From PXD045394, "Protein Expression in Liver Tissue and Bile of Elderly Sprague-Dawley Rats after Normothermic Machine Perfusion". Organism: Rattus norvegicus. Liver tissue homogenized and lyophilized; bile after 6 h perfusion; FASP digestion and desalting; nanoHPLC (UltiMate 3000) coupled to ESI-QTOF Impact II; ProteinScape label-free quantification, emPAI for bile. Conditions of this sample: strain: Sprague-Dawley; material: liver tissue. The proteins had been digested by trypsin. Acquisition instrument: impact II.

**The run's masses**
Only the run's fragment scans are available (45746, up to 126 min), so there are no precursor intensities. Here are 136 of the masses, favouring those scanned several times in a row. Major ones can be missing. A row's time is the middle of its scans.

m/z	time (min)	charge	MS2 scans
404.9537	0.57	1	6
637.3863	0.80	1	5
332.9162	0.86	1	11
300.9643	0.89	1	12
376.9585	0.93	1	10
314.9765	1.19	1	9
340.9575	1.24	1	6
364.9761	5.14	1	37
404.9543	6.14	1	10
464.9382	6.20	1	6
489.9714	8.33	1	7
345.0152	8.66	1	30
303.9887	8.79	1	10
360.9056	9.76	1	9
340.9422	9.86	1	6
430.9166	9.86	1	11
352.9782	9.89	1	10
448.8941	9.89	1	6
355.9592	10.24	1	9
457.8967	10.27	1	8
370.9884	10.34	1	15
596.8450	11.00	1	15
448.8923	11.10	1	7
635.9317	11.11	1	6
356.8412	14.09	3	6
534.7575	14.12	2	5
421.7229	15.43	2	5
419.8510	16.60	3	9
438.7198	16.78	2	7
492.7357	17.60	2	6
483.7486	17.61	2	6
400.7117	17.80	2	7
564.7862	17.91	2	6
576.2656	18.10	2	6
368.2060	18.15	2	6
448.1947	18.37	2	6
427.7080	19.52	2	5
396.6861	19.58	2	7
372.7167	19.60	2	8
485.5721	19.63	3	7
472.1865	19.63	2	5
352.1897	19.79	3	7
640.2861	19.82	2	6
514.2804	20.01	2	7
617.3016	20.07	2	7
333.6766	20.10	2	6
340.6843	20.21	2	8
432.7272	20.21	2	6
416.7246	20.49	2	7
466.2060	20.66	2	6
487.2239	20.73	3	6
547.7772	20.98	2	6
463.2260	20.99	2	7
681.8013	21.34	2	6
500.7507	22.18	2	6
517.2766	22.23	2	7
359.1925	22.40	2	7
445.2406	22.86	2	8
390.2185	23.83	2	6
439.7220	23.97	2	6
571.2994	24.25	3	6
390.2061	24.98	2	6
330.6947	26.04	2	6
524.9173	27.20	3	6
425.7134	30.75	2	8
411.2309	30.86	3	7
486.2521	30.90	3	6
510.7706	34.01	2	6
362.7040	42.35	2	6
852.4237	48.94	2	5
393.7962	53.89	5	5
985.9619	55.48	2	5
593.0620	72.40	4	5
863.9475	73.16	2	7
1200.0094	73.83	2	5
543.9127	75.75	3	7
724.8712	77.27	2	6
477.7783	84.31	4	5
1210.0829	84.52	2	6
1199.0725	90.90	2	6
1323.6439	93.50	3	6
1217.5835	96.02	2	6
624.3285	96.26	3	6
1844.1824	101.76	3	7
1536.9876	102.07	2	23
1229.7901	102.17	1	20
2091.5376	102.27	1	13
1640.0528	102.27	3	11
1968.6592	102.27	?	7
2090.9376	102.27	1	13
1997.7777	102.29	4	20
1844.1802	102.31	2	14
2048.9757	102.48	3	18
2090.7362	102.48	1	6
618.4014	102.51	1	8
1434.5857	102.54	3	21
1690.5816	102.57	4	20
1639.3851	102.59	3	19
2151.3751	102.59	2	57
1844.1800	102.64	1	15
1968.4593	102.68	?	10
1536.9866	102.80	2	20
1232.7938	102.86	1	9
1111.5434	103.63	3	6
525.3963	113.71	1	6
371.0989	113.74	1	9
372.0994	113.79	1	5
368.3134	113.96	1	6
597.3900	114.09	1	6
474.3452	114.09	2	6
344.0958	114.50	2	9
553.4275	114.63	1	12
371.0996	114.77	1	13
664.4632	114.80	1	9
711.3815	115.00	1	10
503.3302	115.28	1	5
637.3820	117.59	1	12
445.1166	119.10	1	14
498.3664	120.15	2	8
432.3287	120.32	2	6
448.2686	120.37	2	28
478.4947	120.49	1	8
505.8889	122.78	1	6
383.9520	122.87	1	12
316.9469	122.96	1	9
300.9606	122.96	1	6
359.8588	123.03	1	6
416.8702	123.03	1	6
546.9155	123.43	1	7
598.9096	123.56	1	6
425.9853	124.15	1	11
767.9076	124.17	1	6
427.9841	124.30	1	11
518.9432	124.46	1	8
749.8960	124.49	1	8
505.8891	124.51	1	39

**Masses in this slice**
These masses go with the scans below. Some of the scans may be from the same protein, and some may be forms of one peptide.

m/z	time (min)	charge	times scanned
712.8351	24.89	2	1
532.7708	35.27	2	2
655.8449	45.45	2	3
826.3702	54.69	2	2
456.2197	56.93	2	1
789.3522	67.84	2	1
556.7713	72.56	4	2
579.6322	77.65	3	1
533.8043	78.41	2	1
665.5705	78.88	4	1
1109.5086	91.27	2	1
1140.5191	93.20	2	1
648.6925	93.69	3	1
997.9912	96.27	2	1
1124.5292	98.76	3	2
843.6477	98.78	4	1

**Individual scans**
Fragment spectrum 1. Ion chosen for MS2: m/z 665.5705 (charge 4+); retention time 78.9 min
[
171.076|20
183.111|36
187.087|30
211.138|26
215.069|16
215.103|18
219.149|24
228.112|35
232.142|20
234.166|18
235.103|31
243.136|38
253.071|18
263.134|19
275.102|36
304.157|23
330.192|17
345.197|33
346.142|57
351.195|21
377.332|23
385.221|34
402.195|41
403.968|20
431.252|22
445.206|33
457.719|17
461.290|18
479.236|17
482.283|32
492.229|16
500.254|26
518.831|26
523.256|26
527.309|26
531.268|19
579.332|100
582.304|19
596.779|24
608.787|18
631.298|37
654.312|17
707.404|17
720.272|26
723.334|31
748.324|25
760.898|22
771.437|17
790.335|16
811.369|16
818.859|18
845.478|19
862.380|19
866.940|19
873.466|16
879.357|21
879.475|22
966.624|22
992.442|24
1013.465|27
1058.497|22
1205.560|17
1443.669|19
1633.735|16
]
Peptide call: VDMVWVVGGSSVYQEAMNQPGHLR, very likely
Labelled peaks: y5 at 579.33 | b3 at 346.14 | b5 at 631.30 | b4 at 445.21 | y4 at 482.28 | y12 at 1443.67 | b2 at 215.10 | y6 at 707.40

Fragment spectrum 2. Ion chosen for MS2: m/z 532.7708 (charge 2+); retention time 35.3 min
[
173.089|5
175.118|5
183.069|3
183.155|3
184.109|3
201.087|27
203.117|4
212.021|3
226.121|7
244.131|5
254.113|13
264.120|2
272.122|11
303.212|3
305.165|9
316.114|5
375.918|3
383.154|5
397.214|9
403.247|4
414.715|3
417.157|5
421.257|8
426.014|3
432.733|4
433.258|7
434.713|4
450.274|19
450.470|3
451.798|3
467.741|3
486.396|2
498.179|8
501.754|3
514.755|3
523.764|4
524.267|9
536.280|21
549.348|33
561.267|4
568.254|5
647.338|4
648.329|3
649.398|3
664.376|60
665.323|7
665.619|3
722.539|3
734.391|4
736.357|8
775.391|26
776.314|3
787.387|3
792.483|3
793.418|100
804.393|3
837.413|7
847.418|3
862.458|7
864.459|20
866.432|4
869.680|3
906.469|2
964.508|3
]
Peptide call: [Acetyl]-GTAEDVFRK, near certain
Labelled peaks: y6 at 793.42 | y5 at 664.38 | y4 at 549.35 | b2 at 201.09 | y7 at 864.46 | y3 at 450.27 | b3-H2O at 254.11 | b3 at 272.12 | prec-NH3^2 at 524.27 | y6^2 at 397.21 | b5-H2O at 498.18 | y3-NH3 at 433.26 | internal AED at 316.11 | b4-H2O at 383.15 | a2 at 173.09 | internal TAED at 417.16 | a3 at 244.13 | y7^2 at 432.73 | prec-H2O^2 at 523.76 | internal VFR at 403.25 | y7-NH3 at 847.42 | y2 at 303.21

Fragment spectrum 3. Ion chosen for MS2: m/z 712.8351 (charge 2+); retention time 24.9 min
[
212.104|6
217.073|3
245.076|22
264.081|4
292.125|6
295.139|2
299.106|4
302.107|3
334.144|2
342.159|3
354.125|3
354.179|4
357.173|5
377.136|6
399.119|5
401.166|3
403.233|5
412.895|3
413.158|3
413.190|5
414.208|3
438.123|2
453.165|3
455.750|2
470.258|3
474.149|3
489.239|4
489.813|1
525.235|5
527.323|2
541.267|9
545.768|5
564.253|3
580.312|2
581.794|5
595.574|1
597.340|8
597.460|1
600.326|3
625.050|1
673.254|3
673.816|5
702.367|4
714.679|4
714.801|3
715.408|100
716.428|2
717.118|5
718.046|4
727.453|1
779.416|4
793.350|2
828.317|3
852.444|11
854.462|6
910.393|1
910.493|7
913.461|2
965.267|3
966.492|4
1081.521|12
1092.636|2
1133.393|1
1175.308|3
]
Peptide call: DEVDGGPTGPPGGAAK, very likely
Labelled peaks: b2 at 245.08 | y13 at 1081.52 | y10 at 852.44 | y13^2 at 541.27 | y7 at 597.34 | internal GGP at 212.10 | y5 at 403.23 | y14-H2O^2 at 581.79 | y12 at 966.49 | internal EVDG at 401.17 | y7-NH3 at 580.31

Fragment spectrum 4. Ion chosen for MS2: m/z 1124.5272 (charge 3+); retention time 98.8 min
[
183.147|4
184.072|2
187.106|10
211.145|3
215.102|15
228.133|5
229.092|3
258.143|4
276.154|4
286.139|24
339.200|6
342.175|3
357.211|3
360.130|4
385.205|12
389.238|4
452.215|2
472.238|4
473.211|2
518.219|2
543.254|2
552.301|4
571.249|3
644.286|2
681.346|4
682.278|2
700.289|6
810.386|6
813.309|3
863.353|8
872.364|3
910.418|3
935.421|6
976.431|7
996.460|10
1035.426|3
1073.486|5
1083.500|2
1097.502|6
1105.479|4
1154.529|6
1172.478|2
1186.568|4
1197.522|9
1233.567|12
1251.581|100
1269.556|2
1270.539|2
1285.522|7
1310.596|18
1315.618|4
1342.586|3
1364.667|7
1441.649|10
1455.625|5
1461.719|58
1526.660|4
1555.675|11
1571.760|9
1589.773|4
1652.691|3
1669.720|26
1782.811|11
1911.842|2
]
Peptide call: DVAVSYYHFDLMNNIQPLPGTWEEYLEK, near certain
Labelled peaks: y10 at 1251.58 | y12 at 1461.72 | b14 at 1669.72 | b3 at 286.14 | b11 at 1310.60 | b2 at 215.10 | y10-H2O at 1233.57 | b4 at 385.21 | b13 at 1555.68 | b15 at 1782.81 | a2 at 187.11 | b12 at 1441.65 | y7 at 996.46 | y13-H2O at 1571.76 | b10 at 1197.52 | y11 at 1364.67 | y9 at 1154.53 | internal IQP at 339.20 | y6 at 810.39 | b8 at 935.42 | internal PGTWEE at 700.29 | y8 at 1097.50 | internal NI at 228.13 | b5 at 472.24 | y5 at 681.35 | y13 at 1589.77 | y3 at 389.24 | y2 at 276.15 | y4 at 552.30 | internal MNN at 360.13 | internal PL-CO at 183.15 | a3 at 258.14 | internal PGTWE at 571.25 | a4 at 357.21 | internal NN at 229.09 | internal PL at 211.15 | internal NNI at 342.18 | b14-NH3 at 1652.69

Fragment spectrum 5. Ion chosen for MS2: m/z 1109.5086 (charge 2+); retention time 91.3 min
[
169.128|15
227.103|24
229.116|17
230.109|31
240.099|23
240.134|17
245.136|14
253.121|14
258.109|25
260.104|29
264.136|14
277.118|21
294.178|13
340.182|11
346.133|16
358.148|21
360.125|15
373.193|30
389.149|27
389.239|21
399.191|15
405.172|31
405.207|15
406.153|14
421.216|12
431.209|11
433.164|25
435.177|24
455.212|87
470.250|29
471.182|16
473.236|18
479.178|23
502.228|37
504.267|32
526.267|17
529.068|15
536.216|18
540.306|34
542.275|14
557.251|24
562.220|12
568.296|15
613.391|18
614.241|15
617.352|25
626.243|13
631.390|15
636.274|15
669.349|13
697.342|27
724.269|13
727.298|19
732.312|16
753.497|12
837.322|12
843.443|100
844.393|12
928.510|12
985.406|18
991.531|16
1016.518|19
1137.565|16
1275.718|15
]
Peptide call: IMQEFESDTFFPEIDLEK, very likely
Labelled peaks: y7 at 843.44 | internal PEID at 455.21 | b4 at 502.23 | y4 at 504.27 | b3 at 373.19 | internal MQE at 389.15 | internal PEIDLE at 697.34 | y5 at 617.35 | internal FESD at 479.18 | y3 at 389.24 | internal MQEF at 536.22 | y9 at 1137.57 | internal PEIDL at 568.30 | b2 at 245.14

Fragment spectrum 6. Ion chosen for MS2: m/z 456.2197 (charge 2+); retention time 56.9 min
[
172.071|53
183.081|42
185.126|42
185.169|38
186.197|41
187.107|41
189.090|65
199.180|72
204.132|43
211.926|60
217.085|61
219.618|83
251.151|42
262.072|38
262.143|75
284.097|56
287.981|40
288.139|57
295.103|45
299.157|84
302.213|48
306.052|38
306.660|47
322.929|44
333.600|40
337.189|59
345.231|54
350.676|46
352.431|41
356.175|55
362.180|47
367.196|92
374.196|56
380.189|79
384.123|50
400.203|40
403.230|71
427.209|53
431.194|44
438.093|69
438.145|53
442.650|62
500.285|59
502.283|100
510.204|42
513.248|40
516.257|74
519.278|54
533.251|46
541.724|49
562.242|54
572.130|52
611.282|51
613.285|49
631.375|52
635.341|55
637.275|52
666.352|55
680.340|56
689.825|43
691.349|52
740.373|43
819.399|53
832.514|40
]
Peptide call: unidentified

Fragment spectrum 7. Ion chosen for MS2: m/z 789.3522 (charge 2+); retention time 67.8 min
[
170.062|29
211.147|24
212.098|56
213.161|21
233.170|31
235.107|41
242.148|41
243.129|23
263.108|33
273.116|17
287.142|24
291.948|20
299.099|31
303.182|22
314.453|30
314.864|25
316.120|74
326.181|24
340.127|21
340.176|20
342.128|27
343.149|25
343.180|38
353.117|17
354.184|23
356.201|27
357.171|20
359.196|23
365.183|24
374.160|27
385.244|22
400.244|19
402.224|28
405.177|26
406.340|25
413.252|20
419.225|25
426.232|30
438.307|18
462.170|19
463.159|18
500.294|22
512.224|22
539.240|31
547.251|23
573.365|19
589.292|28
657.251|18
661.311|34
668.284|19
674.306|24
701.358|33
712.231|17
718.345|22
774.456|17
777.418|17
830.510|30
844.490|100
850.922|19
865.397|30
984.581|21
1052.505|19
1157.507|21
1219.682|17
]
Peptide call: SFWEYFGQNSQGK, very likely
Labelled peaks: b2 at 235.11 | y4 at 419.23 | y7 at 718.35 | y10 at 1157.51

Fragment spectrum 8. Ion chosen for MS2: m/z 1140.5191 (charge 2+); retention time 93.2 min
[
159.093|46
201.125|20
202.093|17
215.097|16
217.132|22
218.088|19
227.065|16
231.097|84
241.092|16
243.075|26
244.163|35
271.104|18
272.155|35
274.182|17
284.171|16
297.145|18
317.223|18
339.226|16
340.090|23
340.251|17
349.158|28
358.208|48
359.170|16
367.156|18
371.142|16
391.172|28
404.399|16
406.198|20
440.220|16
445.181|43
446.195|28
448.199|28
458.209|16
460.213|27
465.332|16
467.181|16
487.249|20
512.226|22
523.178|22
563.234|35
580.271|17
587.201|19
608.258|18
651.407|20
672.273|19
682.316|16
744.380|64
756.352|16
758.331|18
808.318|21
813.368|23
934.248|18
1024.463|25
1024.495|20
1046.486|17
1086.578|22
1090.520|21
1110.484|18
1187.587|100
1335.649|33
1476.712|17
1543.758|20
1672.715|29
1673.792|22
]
Peptide call: TEVDYEAGDIPTEWEAWIR, very likely
Labelled peaks: y9 at 1187.59 | b2 at 231.10 | immonium W at 159.09 | y13 at 1543.76 | b5 at 608.26

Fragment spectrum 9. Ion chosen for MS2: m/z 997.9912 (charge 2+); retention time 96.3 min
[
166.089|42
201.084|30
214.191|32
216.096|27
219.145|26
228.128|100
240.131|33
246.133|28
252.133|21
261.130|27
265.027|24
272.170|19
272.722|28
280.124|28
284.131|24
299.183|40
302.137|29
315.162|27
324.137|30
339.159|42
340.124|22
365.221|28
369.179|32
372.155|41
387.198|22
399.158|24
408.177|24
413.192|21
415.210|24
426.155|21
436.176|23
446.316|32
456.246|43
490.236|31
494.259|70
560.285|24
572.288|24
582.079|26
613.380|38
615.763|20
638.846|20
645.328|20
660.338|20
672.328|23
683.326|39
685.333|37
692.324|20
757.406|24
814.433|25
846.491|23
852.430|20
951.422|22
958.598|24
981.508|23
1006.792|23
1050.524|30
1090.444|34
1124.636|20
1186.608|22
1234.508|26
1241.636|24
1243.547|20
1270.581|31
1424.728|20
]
Peptide call: VQLDSAISMELWQEAFK, long shot or TTTPSRYPQHTRHEAGR, long shot
Labelled peaks, assuming the first: y4 at 494.26 | b4 at 456.25 | y8 at 1050.52 | y3 at 365.22 | b8 at 814.43

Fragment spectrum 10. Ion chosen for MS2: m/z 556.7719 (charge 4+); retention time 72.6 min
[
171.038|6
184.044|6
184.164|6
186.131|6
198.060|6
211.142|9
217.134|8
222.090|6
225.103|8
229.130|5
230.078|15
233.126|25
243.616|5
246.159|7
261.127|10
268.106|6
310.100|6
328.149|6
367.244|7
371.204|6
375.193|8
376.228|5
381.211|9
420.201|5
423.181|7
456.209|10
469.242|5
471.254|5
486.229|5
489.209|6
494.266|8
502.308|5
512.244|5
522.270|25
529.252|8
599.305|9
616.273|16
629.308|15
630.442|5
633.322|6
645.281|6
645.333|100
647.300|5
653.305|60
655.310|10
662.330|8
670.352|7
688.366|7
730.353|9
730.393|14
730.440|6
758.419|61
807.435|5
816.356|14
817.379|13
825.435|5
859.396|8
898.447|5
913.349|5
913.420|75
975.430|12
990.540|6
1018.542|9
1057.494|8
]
Peptide call: DNPLVNYTHLPTEIMDHSK, very likely
Labelled peaks: b2 at 230.08 | y6 at 730.35 | y7 at 859.40 | y9^2 at 529.25 | y9 at 1057.49 | b4-NH3 at 423.18 | y3 at 371.20 | b3-NH3 at 310.10 | y16^3 at 633.32 | y4 at 486.23 | y4^2 at 243.62

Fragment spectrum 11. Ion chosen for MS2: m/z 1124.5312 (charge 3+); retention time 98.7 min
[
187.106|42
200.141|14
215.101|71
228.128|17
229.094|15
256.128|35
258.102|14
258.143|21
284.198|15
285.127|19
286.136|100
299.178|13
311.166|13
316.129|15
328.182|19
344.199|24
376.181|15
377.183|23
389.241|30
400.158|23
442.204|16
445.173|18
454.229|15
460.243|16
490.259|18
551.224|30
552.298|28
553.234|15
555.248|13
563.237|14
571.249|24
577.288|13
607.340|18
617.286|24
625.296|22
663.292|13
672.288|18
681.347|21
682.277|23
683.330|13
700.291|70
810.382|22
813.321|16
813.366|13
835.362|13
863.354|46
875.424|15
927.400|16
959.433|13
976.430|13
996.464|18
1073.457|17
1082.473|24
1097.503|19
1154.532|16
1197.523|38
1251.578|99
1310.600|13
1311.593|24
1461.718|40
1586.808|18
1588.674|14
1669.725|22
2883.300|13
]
The same precursor as scan 4 and at about the same time. The peaks in common include scan 4's y4, y5, y6, y7, y8, y9, y10 and y12.
Peptide call: DVAVSYYHFDLMNNIQPLPGTWEEYLEK, near certain
Labelled peaks: b3 at 286.14 | y10 at 1251.58 | b2 at 215.10 | internal PGTWEE at 700.29 | a2 at 187.11 | y12 at 1461.72 | b10 at 1197.52 | internal PGT at 256.13 | y3 at 389.24 | internal SYYH at 551.22 | y4 at 552.30 | b9 at 1082.47 | b6-H2O at 617.29 | internal PGTWE at 571.25 | internal HFD at 400.16 | b14 at 1669.73 | y6 at 810.38 | a3 at 258.14 | y5 at 681.35 | y8 at 1097.50 | y7 at 996.46 | internal PGTW at 442.20 | y9 at 1154.53 | internal WE at 316.13 | b5-H2O at 454.23 | y23-NH3 at 2883.30 | b14^2 at 835.36 | b11 at 1310.60

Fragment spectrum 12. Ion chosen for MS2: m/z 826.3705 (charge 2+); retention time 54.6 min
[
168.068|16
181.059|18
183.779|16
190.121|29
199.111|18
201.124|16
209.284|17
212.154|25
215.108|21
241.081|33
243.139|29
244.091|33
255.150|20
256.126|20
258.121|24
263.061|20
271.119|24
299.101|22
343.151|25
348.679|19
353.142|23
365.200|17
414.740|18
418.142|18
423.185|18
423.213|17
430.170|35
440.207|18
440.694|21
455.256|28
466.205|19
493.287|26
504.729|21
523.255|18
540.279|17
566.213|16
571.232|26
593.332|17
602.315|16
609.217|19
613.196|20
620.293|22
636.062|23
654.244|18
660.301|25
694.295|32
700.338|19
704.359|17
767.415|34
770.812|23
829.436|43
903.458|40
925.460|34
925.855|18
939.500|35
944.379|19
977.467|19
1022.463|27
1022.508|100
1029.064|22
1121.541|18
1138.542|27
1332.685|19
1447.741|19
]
Peptide call: QEEQDPSNMTGFLR, toss-up
Labelled peaks: y9 at 1022.51 | y8 at 925.46 | b2-NH3 at 241.08 | y5 at 593.33

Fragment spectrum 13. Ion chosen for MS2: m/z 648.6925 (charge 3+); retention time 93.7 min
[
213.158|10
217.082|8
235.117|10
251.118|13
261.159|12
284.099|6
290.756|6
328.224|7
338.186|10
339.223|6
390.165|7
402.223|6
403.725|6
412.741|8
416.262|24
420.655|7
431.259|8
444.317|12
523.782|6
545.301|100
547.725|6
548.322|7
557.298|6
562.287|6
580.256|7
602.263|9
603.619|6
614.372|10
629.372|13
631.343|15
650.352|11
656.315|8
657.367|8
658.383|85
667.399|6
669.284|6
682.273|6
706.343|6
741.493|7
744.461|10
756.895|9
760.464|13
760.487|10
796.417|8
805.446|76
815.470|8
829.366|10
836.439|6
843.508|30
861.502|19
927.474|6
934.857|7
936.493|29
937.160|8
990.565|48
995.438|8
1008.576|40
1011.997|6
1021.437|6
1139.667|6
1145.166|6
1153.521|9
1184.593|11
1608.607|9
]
Peptide call: LVPHTVLTFMFLEQLR, near certain
Labelled peaks: y4 at 545.30 | y5 at 658.38 | y6 at 805.45 | b9-H2O at 990.57 | b9 at 1008.58 | b8-H2O at 843.51 | y7 at 936.49 | y3 at 416.26 | b8 at 861.50 | b7 at 760.46 | b6-H2O at 629.37 | internal FL at 261.16 | y9 at 1184.59 | b2 at 213.16 | internal PH at 235.12 | b8^2 at 431.26 | b5 at 548.32

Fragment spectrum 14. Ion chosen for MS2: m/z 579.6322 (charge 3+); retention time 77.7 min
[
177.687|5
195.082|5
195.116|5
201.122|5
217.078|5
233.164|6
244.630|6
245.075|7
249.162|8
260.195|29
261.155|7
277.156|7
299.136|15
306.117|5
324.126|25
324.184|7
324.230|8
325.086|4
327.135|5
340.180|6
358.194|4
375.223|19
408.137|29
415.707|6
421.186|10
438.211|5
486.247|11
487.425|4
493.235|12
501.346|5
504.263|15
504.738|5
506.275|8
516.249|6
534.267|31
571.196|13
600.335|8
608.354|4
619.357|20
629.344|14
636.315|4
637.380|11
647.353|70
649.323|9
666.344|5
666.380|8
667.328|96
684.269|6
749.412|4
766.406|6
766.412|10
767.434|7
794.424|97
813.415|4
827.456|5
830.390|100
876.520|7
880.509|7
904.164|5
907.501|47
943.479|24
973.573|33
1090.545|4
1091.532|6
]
Peptide call: EGHPILFLYYEDLK, near certain
Labelled peaks: y6 at 830.39 | b7 at 794.42 | y5 at 667.33 | b6 at 647.35 | b8 at 907.50 | b5 at 534.27 | y2 at 260.20 | internal YED at 408.14 | b3 at 324.13 | y7 at 943.48 | a6 at 619.36 | y3 at 375.22 | y4 at 504.26 | b6-H2O at 629.34 | y4-H2O at 486.25 | b4 at 421.19 | y5-H2O at 649.32 | a5 at 506.28 | internal PIL at 324.23 | internal ED at 245.08 | b6^2 at 324.18 | internal LY at 277.16 | b5-H2O at 516.25 | y6^2 at 415.71 | b3-H2O at 306.12 | internal YY at 327.14 | y8 at 1090.55 | y3-NH3 at 358.19

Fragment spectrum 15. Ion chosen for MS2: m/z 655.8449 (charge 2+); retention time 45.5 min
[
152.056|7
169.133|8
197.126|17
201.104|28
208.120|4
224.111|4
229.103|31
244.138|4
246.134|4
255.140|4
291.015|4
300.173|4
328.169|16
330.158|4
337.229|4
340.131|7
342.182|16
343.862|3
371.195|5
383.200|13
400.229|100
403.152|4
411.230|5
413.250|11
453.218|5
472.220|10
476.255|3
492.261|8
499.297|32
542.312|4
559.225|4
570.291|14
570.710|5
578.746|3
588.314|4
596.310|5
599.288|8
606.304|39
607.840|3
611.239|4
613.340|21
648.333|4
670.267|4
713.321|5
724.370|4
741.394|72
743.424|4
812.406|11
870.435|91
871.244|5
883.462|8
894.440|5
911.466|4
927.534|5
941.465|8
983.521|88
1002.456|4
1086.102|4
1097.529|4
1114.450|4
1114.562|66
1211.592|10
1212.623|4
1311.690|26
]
Peptide call: VPMLEQNVPGAR, near certain
Labelled peaks: y4 at 400.23 | y8 at 870.44 | y9 at 983.52 | y7 at 741.39 | y10 at 1114.56 | y11^2 at 606.30 | y5 at 499.30 | y6 at 613.34 | b2 at 197.13 | b3 at 328.17 | internal PML at 342.18 | b5 at 570.29 | y4-NH3 at 383.20 | b7 at 812.41 | y11 at 1211.59 | y9^2 at 492.26 | a2 at 169.13 | a8 at 883.46 | y6-NH3 at 596.31 | y7^2 at 371.20 | internal PMLEQN at 713.32 | b8-NH3 at 894.44 | y7-NH3 at 724.37 | b8 at 911.47 | y10-NH3 at 1097.53 | a3 at 300.17

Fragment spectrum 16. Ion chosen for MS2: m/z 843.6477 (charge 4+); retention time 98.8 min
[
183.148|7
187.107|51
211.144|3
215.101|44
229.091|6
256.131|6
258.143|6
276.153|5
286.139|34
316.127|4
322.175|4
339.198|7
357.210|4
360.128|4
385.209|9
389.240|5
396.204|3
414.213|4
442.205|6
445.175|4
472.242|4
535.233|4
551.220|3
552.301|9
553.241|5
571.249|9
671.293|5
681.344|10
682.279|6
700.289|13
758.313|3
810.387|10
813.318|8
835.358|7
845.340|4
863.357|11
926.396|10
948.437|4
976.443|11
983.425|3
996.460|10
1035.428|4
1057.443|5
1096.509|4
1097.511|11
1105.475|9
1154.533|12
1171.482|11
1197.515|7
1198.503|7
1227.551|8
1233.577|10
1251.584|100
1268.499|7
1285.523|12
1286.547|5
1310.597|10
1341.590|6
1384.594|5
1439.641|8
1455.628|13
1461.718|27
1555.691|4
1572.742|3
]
The same neutral mass as scan 4, in a different charge state and at about the same time. The peaks in common include scan 4's y4, y5, y6, y7, y8, y9, y10 and y12.
Peptide call: DVAVSYYHFDLMNNIQPLPGTWEEYLEK, near certain
Labelled peaks: y10 at 1251.58 | a2 at 187.11 | b2 at 215.10 | b3 at 286.14 | y12 at 1461.72 | internal PGTWEE at 700.29 | y9 at 1154.53 | y8 at 1097.51 | b11 at 1310.60 | y7 at 996.46 | y6 at 810.39 | y5 at 681.34 | y10-H2O at 1233.58 | y4 at 552.30 | internal PGTWE at 571.25 | b4 at 385.21 | internal PL-CO at 183.15 | b10 at 1197.52 | b14^2 at 835.36 | internal NN at 229.09 | internal PGTW at 442.21 | internal PGT at 256.13 | a3 at 258.14 | y3 at 389.24 | y2 at 276.15 | a4 at 357.21 | b13 at 1555.69 | internal WE at 316.13 | b5 at 472.24 | y13-NH3 at 1572.74 | internal SYYH at 551.22 | internal PL at 211.14

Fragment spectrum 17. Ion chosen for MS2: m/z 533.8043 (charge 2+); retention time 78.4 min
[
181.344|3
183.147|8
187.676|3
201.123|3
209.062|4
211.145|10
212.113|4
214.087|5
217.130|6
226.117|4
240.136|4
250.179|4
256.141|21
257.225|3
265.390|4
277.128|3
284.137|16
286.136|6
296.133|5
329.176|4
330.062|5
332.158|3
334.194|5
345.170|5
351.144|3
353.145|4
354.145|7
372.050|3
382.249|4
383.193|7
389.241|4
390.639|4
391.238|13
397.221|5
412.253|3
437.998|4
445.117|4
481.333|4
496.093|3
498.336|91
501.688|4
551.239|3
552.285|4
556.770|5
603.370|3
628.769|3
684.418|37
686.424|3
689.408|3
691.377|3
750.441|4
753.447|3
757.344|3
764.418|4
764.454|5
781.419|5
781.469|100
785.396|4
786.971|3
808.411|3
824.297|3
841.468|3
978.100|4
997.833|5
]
Peptide call: GDLPWPLLR, long shot
Labelled peaks: y6 at 781.47 | y4 at 498.34 | y5 at 684.42 | internal PW-CO at 256.14 | internal PW at 284.14 | y6^2 at 391.24 | internal LP at 211.15 | internal LP-CO at 183.15 | b4 at 383.19 | b3 at 286.14 | internal LPW at 397.22 | y6-NH3 at 764.45 | y5-NH3^2 at 334.19

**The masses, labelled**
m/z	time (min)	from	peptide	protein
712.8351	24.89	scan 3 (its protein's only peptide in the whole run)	DEVDGGPTGPPGGAAK	Tmem30a (rests on one peptide)
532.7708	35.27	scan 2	[Acetyl]-GTAEDVFRK	Sult1b1
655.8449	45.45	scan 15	VPMLEQNVPGAR	Sult1b1
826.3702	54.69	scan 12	QEEQDPSNMTGFLR (uncertain)	Slco1b2, if the peptide is right
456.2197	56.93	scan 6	unassigned	-
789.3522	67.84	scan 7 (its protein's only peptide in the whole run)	SFWEYFGQNSQGK	Apoa5 (rests on one peptide)
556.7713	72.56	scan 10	DNPLVNYTHLPTEIMDHSK	Sult1b1
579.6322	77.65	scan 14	EGHPILFLYYEDLK	Sult1b1
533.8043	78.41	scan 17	GDLPWPLLR (only a guess)	Dhfr, if the peptide is right
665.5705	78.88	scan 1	VDMVWVVGGSSVYQEAMNQPGHLR	Dhfr
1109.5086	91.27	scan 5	IMQEFESDTFFPEIDLEK	Dhfr
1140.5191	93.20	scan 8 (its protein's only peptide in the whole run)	TEVDYEAGDIPTEWEAWIR	Ndufaf2 (rests on one peptide)
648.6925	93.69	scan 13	LVPHTVLTFMFLEQLR	Slc25a10
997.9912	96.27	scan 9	VQLDSAISMELWQEAFK (only a guess)	Eif3a, if the peptide is right
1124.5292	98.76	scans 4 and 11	DVAVSYYHFDLMNNIQPLPGTWEEYLEK	Sult1b1
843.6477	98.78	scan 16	DVAVSYYHFDLMNNIQPLPGTWEEYLEK	Sult1b1

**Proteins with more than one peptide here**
- Scans 1 and 5: 2 peptides of Dihydrofolate reductase (Dhfr, Q920D2). These scans cover residues 110-133 and 139-156 of its 187 residues. Scan 17 may belong here too.
- Scans 2, 4, 10, 11, 14, 15 and 16: 5 peptides of Sulfotransferase 1B1 (Sult1b1, P52847). These scans cover residues 2-10, 79-90, 135-162, 185-198 and 235-253 of its 299 residues.